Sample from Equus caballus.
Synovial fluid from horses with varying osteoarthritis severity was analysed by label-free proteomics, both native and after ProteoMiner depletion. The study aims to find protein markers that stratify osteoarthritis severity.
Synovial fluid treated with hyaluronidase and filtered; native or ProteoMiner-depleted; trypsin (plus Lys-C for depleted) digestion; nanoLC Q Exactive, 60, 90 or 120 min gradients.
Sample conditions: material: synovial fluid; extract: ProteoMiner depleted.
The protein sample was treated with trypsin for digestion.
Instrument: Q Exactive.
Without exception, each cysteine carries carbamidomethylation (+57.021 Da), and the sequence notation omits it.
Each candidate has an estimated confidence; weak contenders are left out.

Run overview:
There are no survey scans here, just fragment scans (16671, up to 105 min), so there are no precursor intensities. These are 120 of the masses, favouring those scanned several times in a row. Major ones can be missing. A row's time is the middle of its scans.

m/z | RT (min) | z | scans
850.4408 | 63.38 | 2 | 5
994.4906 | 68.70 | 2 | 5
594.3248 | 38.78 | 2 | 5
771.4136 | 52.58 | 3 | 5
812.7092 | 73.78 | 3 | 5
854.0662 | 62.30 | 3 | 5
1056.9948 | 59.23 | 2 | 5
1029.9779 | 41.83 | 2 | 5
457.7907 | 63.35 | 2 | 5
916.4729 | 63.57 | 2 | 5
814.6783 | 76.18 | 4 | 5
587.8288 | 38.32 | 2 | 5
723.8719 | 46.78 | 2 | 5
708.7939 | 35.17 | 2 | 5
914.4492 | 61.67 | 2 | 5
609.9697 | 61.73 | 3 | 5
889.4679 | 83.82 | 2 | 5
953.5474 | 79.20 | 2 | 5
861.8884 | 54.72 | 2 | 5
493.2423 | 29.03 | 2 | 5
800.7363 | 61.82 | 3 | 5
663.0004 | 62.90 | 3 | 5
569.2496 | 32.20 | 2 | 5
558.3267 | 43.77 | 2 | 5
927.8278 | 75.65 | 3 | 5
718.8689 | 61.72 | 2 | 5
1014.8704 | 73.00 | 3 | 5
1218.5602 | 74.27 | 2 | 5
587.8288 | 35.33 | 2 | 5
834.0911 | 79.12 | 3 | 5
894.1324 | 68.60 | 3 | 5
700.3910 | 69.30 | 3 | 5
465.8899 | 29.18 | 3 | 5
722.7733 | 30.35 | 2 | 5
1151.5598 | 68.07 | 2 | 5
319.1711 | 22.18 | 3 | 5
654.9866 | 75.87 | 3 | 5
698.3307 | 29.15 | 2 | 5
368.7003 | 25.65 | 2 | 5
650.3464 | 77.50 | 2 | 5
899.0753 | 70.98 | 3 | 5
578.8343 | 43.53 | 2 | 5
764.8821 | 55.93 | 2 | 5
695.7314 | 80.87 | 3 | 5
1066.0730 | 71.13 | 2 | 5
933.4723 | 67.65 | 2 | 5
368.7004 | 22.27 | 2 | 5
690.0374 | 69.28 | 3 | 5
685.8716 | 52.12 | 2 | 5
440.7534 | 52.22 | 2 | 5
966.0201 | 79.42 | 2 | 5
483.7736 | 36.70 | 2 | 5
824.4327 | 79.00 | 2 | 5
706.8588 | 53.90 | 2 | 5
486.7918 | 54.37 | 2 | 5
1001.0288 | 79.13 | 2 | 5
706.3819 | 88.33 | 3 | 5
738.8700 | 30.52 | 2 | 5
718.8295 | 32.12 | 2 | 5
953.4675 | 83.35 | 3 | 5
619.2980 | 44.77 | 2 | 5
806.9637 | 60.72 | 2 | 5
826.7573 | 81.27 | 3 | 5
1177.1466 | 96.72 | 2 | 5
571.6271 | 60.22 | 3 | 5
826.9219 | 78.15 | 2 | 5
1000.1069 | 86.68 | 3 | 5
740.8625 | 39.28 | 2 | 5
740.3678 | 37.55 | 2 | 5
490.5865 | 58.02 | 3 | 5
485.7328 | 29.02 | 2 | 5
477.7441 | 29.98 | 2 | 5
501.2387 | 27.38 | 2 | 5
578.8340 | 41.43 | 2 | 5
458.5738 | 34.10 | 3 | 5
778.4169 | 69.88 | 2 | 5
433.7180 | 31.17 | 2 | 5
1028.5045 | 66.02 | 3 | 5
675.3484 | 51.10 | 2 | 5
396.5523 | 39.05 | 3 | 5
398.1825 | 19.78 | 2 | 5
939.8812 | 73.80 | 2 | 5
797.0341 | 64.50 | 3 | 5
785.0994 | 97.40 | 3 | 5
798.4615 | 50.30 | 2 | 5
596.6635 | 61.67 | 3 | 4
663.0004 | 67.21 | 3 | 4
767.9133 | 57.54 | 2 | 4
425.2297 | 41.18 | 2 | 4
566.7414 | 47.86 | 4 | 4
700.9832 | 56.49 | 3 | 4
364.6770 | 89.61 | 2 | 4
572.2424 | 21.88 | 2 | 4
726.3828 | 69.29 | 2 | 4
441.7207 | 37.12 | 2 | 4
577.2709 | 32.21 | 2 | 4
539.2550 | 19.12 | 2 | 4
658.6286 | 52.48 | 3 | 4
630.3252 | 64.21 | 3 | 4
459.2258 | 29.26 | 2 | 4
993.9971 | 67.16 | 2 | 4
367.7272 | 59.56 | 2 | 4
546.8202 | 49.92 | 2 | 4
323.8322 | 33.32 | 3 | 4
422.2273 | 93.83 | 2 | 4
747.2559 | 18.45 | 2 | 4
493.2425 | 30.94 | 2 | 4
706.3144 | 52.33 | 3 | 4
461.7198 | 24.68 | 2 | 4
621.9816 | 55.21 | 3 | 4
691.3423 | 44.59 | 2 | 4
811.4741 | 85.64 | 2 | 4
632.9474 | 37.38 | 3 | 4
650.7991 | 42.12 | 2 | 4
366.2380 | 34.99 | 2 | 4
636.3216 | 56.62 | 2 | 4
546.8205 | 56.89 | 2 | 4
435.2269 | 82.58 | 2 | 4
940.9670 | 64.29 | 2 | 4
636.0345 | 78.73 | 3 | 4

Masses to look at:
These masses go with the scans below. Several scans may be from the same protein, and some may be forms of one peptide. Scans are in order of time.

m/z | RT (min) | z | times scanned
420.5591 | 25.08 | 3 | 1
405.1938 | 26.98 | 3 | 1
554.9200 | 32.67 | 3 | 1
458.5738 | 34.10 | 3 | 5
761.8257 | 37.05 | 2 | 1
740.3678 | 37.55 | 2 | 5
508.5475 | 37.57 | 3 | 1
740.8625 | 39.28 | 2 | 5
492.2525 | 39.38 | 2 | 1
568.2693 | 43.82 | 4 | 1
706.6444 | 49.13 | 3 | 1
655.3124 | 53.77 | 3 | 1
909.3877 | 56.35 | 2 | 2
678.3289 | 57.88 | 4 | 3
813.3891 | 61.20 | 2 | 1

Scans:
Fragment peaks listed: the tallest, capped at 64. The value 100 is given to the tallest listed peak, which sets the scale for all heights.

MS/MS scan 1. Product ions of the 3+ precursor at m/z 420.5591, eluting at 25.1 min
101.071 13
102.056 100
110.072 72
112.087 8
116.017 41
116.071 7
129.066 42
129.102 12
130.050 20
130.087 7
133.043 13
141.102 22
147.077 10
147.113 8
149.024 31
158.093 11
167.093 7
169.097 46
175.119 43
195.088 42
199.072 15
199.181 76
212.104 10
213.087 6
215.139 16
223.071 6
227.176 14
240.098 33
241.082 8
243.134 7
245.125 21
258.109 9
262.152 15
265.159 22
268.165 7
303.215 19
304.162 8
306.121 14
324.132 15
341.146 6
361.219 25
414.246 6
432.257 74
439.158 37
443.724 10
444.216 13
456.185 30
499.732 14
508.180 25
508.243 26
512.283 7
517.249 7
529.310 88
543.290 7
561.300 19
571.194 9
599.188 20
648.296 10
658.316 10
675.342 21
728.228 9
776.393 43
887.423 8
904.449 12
Possible identities:
#1 LIEQTNEERK (99%)
What each peak is:
147.113,y1
303.215,y2
432.257,y3
561.300,y4
675.342,y5
776.393,y6
904.449,y7
517.249,y8++
227.176,b2
129.102,y1-H2O
130.087,y1-NH3
414.246,y3-H2O
543.290,y4-H2O
658.316,y5-NH3
887.423,y7-NH3
443.724,y7-H2O++
444.216,y7-NH3++
508.243,y8-H2O++
199.181,a2
101.071,immonium Q
102.056,immonium E
112.087,immonium R-NH3

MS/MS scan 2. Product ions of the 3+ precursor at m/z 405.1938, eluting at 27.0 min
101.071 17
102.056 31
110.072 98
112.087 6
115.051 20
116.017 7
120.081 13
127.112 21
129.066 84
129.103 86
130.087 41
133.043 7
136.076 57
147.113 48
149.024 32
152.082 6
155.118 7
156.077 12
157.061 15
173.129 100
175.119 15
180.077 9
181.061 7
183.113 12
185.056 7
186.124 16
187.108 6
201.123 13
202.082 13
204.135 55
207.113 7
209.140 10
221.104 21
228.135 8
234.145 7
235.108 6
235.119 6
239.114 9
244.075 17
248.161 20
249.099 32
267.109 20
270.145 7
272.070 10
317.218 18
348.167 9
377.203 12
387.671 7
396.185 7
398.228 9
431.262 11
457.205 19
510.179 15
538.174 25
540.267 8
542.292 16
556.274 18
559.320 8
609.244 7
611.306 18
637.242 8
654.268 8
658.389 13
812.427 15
Possible identities:
#1 ECEHVQNLGK (99%)
What each peak is:
147.113,y1
204.135,y2
317.218,y3
431.262,y4
559.320,y5
658.389,y6
398.228,y7++
129.103,y1-H2O
130.087,y1-NH3
186.124,y2-H2O
187.108,y2-NH3
542.292,y5-NH3
272.070,b2-H2O
538.174,b4-H2O
637.242,b5-H2O
102.056,a1
101.071,immonium Q
110.072,immonium H
133.043,immonium C(cam)

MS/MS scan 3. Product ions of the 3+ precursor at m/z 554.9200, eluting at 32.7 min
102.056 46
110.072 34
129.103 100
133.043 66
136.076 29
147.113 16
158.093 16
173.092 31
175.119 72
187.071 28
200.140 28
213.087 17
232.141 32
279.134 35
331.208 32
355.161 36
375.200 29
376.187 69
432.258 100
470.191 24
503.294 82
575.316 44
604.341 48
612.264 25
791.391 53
Possible identities:
#1 DPEQAATGECTATVGR (99%)
What each peak is:
175.119,y1
232.141,y2
331.208,y3
432.258,y4
503.294,y5
604.341,y6
213.087,b2
470.191,b4
612.264,b6
158.093,y1-NH3
173.092,AT internal
187.071,GE internal
355.161,PEQ internal
102.056,immonium E
133.043,immonium C(cam)

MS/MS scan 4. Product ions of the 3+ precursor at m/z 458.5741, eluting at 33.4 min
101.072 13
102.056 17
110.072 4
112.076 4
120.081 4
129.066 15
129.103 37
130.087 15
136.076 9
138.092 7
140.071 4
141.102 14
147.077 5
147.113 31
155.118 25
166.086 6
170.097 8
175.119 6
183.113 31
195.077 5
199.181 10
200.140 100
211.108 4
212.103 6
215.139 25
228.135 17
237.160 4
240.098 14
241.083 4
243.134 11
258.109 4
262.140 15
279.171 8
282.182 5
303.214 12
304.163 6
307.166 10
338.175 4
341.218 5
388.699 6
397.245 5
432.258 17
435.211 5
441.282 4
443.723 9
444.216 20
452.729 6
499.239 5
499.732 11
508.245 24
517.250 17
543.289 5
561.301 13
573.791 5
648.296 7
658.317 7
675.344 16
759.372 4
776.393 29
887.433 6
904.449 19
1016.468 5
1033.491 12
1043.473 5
Compared with scan 1, the neutral mass is about 114.05 Da heavier. Recurring here: scan 1's y1, y2, y3, y4, y5, y6, y7 and y8++. Moved by the same mass: scan 1's b2 to 341.218 (b3 here).
Possible identities:
#1 NLIEQTNEERK (99%)
What each peak is:
147.113,y1
303.214,y2
432.258,y3
561.301,y4
675.344,y5
338.175,y5++
776.393,y6
388.699,y6++
904.449,y7
452.729,y7++
1033.491,y8
517.250,y8++
573.791,y9++
228.135,b2
341.218,b3
129.103,y1-H2O
130.087,y1-NH3
543.289,y4-H2O
658.317,y5-NH3
759.372,y6-NH3
443.723,y7-H2O++
444.216,y7-NH3++
1016.468,y8-NH3
508.245,y8-H2O++
211.108,b2-NH3
200.140,a2
215.139,IE-CO internal
240.098,EQ-H2O internal
243.134,IE internal
258.109,EQ internal
101.072,immonium Q
102.056,immonium E

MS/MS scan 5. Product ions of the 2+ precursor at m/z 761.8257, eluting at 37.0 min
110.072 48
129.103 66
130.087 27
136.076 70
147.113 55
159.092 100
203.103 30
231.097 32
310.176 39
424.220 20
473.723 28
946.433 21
Possible identities:
#1 TEWCHDNGVNYK (90%)
What each peak is:
147.113,y1
310.176,y2
424.220,y3
946.433,y8
473.723,y8++
231.097,b2
129.103,y1-H2O
130.087,y1-NH3
203.103,a2
110.072,immonium H
136.076,immonium Y
159.092,immonium W

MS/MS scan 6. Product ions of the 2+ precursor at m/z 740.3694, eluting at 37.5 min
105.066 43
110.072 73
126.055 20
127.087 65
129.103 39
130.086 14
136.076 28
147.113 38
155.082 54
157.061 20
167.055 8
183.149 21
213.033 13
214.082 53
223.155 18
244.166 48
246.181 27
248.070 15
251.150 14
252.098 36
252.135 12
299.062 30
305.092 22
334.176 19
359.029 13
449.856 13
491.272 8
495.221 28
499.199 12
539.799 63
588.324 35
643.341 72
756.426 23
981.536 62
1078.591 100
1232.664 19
Possible identities:
#1 SCGPPPQLPNGEVK (99%)
What each peak is:
147.113,y1
246.181,y2
643.341,y6
756.426,y7
981.536,y9
491.272,y9++
1078.591,y10
539.799,y10++
588.324,y11++
1232.664,y12
248.070,b2
305.092,b3
499.199,b5
129.103,y1-H2O
130.086,y1-NH3
127.087,GP-CO internal
155.082,GP internal
252.135,GPP internal

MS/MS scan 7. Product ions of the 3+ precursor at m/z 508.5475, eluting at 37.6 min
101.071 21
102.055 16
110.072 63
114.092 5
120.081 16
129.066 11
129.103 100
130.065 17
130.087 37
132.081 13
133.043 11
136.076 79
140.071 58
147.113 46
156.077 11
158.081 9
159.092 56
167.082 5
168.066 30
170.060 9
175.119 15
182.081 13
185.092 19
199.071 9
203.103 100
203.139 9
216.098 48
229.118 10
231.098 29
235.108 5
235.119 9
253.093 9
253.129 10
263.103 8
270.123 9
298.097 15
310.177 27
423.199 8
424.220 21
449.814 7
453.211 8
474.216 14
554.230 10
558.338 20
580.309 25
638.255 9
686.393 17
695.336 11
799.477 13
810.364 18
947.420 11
Relative to scan 5, this peptide measures about 0.98 Da heavier. The peaks in common include that scan's b2, y1, y2 and y3. Shifted by that mass, divided by the ion's charge: that scan's y8 to 947.420, y8++ to 474.216.
Possible identities:
#1 TEWCHDN[Deamidated]GVNYK (99%)
What each peak is:
147.113,y1
310.177,y2
424.220,y3
580.309,y5
695.336,y6
810.364,y7
947.420,y8
474.216,y8++
554.230,y9++
231.098,b2
129.103,y1-H2O
130.087,y1-NH3
203.103,a2
253.093,HD internal
298.097,CH internal
102.055,immonium E
110.072,immonium H
133.043,immonium C(cam)
136.076,immonium Y
159.092,immonium W

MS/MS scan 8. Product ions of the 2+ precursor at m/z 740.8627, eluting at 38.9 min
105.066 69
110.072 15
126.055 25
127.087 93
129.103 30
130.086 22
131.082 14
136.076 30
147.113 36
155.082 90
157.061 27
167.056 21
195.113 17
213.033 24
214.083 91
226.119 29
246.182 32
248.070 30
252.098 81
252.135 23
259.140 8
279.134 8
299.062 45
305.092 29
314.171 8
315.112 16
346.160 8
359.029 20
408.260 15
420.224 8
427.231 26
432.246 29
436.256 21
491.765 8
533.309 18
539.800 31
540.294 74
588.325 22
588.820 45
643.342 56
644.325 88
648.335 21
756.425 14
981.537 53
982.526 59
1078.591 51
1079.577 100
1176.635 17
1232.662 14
Relative to scan 6, the neutral mass is about 0.99 Da heavier. The peaks in common include scan 6's b2, b3, y1, y2, y6 and y7. Moved by the same mass, divided by the ion's charge: that scan's y9 to 982.526, y9++ to 491.765, y10 to 1079.577, y10++ to 540.294, y11++ to 588.820.
Possible identities:
#1 SCGPPPQ[Deamidated]LPNGEVK (65%)
#2 SCGPPPQLPN[Deamidated]GEVK (35%)
Positional isomers that this scan does not fully resolve.
What each peak is, taking the likeliest candidate:
147.113,y1
246.182,y2
432.246,y4
643.342,y6
756.425,y7
982.526,y9
491.765,y9++
1079.577,y10
540.294,y10++
1176.635,y11
588.820,y11++
248.070,b2
305.092,b3
129.103,y1-H2O
130.086,y1-NH3
252.135,GPP internal
315.112,CGP internal
648.335,PPQ[Deamidated]LPN internal

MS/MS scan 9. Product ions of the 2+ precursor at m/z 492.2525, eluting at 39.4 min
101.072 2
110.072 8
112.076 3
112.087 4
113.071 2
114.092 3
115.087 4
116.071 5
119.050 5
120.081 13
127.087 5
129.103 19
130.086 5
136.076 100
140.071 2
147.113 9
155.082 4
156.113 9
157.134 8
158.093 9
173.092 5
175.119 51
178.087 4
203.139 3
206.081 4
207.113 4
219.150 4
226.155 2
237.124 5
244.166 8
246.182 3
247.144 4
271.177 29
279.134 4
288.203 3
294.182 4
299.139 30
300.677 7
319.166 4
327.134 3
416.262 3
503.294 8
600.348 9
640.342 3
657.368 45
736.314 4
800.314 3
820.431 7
Possible identities:
#1 YYGPSGALR (99%)
What each peak is:
175.119,y1
288.203,y2
416.262,y4
503.294,y5
600.348,y6
300.677,y6++
657.368,y7
820.431,y8
327.134,b2
158.093,y1-NH3
271.177,y2-NH3
640.342,y7-NH3
299.139,a2
127.087,GP-CO internal
155.082,GP internal
112.087,immonium R-NH3
136.076,immonium Y

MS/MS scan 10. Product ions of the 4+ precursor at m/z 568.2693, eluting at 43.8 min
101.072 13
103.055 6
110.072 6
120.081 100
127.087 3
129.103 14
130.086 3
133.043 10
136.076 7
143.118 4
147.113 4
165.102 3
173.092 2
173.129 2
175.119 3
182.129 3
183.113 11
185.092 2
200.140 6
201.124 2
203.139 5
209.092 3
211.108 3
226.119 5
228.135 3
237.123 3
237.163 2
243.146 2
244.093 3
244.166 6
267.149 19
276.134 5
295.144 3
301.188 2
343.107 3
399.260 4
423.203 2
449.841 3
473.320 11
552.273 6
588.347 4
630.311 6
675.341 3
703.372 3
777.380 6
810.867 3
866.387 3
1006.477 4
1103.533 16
Possible identities:
#1 FFQVQDCNKPSSEDDIRGK (99%)
What each peak is:
147.113,y1
473.320,y4
237.163,y4++
588.347,y5
703.372,y6
1006.477,y9
1103.533,y10
552.273,y10++
810.867,y14++
295.144,b2
423.203,b3
129.103,y1-H2O
130.086,y1-NH3
866.387,y15-NH3++
267.149,a2
185.092,PS internal
200.140,QV-CO internal
228.135,QV internal
243.146,NK internal
244.093,QD internal
276.134,FQ internal
101.072,immonium Q
120.081,immonium F
133.043,immonium C(cam)

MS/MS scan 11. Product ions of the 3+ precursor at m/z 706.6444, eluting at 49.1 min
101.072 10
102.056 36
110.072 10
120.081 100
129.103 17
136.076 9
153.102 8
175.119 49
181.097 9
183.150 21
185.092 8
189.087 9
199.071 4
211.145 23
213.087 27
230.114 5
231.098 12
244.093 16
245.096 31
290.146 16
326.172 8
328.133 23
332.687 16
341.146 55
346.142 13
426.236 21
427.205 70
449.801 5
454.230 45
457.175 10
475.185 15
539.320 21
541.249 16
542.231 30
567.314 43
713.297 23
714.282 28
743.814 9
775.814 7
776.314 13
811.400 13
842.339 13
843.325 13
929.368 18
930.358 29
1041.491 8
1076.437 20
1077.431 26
Possible identities:
#1 LPDQLPM[Oxidation]TEFSEGDN[Deamidated]HDR (75%)
#2 LPDQLP[Oxidation]MTEFSEGDN[Deamidated]HDR (20%)
Positional isomers that this scan does not fully resolve.
What each peak is, taking the likeliest candidate:
175.119,y1
290.146,y2
427.205,y3
542.231,y4
714.282,y6
843.325,y7
930.358,y8
1077.431,y9
211.145,b2
326.172,b3
454.230,b4
567.314,b5
811.400,b7
1041.491,b9
183.150,a2
426.236,a4
539.320,a5
185.092,PD-CO internal
213.087,PD internal
231.098,TE internal
244.093,DQ internal
245.096,PM[Oxidation] internal
328.133,PM[Oxidation]T-H2O internal
341.146,PDQ internal
346.142,PM[Oxidation]T internal
475.185,PM[Oxidation]TE internal
101.072,immonium Q
102.056,immonium E
110.072,immonium H
120.081,immonium F

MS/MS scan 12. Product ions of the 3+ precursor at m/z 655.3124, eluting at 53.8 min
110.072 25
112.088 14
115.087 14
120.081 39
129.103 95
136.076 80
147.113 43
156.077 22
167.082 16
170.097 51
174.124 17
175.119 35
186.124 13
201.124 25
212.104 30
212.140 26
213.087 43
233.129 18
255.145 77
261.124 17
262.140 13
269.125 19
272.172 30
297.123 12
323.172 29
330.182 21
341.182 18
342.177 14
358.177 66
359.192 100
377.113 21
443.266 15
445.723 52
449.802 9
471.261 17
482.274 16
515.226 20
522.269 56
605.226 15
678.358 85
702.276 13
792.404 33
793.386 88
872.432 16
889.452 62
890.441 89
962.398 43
Possible identities:
#1 EVTCDPPYIPNGVYSPR (99%)
What each peak is:
175.119,y1
272.172,y2
522.269,y4
678.358,y6
792.404,y7
889.452,y8
605.226,b5
702.276,b6
962.398,b8
255.145,y2-NH3
342.177,y3-NH3
872.432,y8-NH3
201.124,a2
269.125,PNG internal
358.177,PPY internal
377.113,TCD internal
471.261,PPYI internal
112.088,immonium R-NH3
136.076,immonium Y

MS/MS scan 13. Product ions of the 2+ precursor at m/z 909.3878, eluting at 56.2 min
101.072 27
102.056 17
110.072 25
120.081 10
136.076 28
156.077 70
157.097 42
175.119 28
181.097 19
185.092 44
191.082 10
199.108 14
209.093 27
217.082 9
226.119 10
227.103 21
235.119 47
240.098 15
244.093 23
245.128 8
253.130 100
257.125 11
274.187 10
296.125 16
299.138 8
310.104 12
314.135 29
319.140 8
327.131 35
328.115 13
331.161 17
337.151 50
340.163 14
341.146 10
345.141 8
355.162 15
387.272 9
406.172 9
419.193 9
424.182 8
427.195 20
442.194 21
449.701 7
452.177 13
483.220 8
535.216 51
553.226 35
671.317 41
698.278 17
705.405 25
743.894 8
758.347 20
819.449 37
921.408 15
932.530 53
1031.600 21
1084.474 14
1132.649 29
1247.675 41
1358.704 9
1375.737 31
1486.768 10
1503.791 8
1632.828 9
Possible identities:
#1 EPQDTYYYSPFSSPH (99%)
What each peak is:
156.077,y1
253.130,y2
340.163,y3
427.195,y4
671.317,y6
758.347,y7
921.408,y8
1084.474,y9
227.103,b2
355.162,b3
235.119,y2-H2O
209.093,b2-H2O
337.151,b3-H2O
452.177,b4-H2O
553.226,b5-H2O
102.056,a1
199.108,a2
327.131,QDT-H2O internal
341.146,PQD internal
345.141,QDT internal
419.193,SPFS internal
442.194,PQDT internal
101.072,immonium Q
110.072,immonium H
120.081,immonium F
136.076,immonium Y

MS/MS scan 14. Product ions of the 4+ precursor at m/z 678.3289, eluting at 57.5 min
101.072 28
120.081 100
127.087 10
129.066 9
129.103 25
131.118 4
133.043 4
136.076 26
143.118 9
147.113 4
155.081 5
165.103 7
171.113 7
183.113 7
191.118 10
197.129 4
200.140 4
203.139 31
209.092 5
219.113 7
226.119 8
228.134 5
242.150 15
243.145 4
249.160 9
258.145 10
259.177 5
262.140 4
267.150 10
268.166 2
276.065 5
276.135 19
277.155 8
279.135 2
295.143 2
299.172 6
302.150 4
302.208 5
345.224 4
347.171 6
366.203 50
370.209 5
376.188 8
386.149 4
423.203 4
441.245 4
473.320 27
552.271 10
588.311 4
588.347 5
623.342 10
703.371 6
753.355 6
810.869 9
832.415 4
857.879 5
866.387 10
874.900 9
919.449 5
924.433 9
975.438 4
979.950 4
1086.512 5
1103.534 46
Against scan 10, the neutral mass is about 440.24 Da heavier. The peaks in common include scan 10's y1, y4, y5, y6, y10, y10++ and y14++.
Possible identities:
#1 AGLQAFFQVQDCNKPSSEDDIRGK (99%)
What each peak is:
147.113,y1
473.320,y4
588.347,y5
703.371,y6
832.415,y7
919.449,y8
1103.534,y10
552.271,y10++
753.355,y13++
810.869,y14++
874.900,y15++
924.433,y16++
129.066,b2
242.150,b3
370.209,b4
441.245,b5
588.311,b6
129.103,y1-H2O
1086.512,y10-NH3
866.387,y15-NH3++
979.950,y17-NH3++
101.072,a2
143.118,GL-CO internal
171.113,GL internal
191.118,AF-CO internal
200.140,QV-CO internal
219.113,AF internal
228.134,QV internal
243.145,NK internal
267.150,FF-CO internal
276.065,DC internal
276.135,FQ internal
295.143,FF internal
299.172,GLQ internal
347.171,QAF internal
423.203,FFQ internal
120.081,immonium F
133.043,immonium C(cam)

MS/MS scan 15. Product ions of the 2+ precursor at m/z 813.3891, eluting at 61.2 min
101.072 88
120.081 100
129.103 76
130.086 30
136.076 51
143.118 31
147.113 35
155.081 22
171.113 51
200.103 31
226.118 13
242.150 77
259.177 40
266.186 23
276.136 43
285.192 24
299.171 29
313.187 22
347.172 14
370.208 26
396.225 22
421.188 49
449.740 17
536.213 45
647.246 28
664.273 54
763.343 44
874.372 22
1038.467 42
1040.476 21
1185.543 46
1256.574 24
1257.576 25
Against scan 14, this peptide measures about 1084.52 Da lighter. Shared peaks include that scan's b3, b4 and y1.
Possible identities:
#1 AGLQAFFQVQDCNK (90%)
What each peak is:
147.113,y1
421.188,y3
536.213,y4
664.273,y5
763.343,y6
1038.467,y8
1185.543,y9
1256.574,y10
242.150,b3
370.208,b4
129.103,y1-H2O
130.086,y1-NH3
647.246,y5-NH3
874.372,y7-NH3
101.072,a2
143.118,GL-CO internal
171.113,GL internal
200.103,QA internal
276.136,FQ internal
299.171,GLQ internal
313.187,LQA internal
347.172,QAF internal
120.081,immonium F
1257.576,y10 M+1

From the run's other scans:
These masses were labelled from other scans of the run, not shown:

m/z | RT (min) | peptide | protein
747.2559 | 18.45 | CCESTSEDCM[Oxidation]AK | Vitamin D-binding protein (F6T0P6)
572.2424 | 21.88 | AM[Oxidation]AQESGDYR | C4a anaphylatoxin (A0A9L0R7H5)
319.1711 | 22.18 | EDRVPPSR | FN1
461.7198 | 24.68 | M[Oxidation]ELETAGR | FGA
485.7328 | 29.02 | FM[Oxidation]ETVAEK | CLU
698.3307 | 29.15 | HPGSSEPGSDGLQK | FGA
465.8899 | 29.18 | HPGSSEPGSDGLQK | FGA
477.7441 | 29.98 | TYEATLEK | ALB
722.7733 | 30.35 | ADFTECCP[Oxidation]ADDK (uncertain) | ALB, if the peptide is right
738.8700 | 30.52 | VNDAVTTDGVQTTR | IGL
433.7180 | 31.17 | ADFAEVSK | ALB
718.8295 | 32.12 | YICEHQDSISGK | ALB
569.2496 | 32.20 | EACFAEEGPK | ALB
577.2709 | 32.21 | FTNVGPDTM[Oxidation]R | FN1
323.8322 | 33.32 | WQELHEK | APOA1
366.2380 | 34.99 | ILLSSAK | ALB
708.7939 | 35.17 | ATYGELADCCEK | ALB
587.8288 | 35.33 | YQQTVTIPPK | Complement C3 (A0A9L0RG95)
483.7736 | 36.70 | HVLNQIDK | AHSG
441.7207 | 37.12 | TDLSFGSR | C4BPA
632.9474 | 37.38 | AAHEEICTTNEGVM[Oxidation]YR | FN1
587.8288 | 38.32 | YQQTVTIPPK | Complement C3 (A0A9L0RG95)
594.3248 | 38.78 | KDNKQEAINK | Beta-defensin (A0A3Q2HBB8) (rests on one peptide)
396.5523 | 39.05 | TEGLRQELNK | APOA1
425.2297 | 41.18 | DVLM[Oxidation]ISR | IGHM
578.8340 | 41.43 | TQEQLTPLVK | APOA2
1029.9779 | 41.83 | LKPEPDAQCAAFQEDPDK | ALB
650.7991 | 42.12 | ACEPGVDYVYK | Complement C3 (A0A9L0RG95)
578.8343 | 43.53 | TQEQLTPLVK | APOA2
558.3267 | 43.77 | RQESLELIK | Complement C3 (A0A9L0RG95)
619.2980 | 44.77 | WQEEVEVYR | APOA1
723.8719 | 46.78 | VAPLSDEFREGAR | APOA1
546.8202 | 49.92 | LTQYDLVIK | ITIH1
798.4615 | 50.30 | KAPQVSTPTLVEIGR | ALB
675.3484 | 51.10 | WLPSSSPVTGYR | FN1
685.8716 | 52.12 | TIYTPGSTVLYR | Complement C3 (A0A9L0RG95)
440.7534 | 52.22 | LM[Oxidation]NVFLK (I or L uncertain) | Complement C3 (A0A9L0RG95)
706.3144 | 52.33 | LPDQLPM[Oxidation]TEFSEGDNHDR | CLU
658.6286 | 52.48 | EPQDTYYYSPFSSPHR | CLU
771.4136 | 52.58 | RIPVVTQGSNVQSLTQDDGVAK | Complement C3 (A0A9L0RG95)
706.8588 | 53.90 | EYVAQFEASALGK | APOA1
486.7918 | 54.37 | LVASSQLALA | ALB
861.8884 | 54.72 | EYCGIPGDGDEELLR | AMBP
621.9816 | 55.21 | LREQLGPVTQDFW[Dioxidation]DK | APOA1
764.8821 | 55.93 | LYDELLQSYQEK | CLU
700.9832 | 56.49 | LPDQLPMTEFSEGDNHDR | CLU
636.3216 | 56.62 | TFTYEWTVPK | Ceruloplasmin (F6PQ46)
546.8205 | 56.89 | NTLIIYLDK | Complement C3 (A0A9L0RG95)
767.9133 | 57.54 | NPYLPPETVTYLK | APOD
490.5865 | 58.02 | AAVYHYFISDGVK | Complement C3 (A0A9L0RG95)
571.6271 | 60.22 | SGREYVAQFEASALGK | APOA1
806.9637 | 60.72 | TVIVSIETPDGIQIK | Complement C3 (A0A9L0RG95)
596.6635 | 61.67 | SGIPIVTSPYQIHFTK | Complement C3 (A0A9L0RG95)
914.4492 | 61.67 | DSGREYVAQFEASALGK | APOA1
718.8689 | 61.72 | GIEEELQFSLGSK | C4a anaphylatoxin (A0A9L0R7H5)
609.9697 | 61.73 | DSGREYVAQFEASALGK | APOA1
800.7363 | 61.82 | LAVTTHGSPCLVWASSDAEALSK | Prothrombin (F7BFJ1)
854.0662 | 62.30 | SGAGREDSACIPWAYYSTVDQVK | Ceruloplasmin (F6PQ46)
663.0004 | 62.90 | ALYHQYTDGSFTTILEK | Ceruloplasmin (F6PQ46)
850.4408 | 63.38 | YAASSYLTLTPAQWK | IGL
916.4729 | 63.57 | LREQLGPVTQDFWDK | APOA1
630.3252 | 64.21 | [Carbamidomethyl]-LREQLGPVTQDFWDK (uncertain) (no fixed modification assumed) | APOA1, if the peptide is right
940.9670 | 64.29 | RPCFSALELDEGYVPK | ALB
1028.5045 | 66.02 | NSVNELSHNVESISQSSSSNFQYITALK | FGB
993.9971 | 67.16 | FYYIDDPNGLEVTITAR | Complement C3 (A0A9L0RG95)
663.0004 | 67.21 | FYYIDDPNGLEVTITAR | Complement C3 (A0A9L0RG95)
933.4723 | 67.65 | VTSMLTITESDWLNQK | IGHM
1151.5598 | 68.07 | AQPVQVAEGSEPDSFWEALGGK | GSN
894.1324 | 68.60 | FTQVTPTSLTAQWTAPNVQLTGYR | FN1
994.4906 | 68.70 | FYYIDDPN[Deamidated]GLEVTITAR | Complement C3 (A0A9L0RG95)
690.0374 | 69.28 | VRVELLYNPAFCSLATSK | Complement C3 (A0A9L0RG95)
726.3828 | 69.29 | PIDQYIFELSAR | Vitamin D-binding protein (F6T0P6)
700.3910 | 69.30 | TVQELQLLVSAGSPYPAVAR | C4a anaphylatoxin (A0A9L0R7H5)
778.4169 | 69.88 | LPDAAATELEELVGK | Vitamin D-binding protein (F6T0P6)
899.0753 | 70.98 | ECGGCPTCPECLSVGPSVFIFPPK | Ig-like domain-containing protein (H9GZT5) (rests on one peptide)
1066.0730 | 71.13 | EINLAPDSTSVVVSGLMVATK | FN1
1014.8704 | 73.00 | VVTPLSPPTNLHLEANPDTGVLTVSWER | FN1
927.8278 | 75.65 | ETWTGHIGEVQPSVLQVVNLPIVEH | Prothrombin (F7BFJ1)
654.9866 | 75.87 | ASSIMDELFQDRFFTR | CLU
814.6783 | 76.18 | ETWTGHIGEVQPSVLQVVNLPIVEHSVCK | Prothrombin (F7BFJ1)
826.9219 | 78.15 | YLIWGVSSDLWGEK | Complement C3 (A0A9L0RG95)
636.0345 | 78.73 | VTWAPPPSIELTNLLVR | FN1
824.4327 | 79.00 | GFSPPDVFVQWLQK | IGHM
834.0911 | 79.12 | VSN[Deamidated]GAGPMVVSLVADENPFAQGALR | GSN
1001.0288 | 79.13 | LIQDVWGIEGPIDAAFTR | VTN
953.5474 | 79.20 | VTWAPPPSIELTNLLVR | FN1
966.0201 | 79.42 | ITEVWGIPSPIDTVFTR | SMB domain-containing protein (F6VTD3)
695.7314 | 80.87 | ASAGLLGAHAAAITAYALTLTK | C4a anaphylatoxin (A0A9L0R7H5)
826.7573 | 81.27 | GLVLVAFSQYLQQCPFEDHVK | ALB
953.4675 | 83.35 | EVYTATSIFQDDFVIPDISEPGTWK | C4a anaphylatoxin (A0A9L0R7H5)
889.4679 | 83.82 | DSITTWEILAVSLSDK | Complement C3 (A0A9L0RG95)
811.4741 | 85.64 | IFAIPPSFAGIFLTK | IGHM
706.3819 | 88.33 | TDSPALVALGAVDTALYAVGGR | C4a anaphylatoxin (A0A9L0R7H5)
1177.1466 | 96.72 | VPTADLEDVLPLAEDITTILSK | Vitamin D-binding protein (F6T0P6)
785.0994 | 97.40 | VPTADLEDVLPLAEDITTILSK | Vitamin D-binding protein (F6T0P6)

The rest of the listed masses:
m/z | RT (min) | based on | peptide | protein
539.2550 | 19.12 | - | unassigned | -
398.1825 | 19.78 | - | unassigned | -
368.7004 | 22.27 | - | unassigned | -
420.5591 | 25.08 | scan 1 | LIEQTNEERK | CLU
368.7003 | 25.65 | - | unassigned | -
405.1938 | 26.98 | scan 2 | ECEHVQNLGK | AFM
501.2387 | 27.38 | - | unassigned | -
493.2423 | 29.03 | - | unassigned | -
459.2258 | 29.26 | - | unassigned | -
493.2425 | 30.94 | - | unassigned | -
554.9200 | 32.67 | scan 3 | DPEQAATGECTATVGR | KNG1
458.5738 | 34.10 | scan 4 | NLIEQTNEERK | CLU
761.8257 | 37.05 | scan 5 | TEWCHDNGVNYK | a variant or close relative of FN1
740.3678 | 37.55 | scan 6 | SCGPPPQLPNGEVK | CFH
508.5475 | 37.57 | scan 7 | TEWCHDN[Deamidated]GVNYK | a variant or close relative of FN1
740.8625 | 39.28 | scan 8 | SCGPPPQ[Deamidated]LPNGEVK (site uncertain) | CFH
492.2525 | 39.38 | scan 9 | YYGPSGALR | Transferrin (F6PKE1)
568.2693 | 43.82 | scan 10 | FFQVQDCNKPSSEDDIRGK | Ceruloplasmin (F6PQ46)
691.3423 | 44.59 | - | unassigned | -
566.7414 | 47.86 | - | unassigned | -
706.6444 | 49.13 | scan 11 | LPDQLPM[Oxidation]TEFSEGDN[Deamidated]HDR (site uncertain) | CLU
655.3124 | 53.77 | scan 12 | EVTCDPPYIPNGVYSPR | CFH
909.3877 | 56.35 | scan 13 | EPQDTYYYSPFSSPH | CLU
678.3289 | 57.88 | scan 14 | AGLQAFFQVQDCNKPSSEDDIRGK | Ceruloplasmin (F6PQ46)
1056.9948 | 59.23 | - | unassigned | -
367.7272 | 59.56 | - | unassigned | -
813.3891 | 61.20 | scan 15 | AGLQAFFQVQDCNK | Ceruloplasmin (F6PQ46)
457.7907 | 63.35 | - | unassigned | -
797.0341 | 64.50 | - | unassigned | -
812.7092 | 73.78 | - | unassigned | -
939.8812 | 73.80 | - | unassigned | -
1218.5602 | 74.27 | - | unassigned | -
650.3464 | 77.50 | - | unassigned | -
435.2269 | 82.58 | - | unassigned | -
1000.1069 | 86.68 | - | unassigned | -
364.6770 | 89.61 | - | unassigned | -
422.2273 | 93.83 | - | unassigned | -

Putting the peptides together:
- Scans 1, 4, 11 and 13: 4 peptides of Clusterin (CLU, Q29482). These scans cover residues 57-67, 198-212 and 265-282 of its 449 residues.
- Scans 6, 8 and 12: 2 peptides of Complement factor H (CFH, F7E3H8). These scans cover residues 272-288 and 637-650 of its 1192 residues.
- Scans 10, 14 and 15: 3 peptides of Ceruloplasmin (CP, F6PQ46). These scans cover residues 345-368 of its 1066 residues.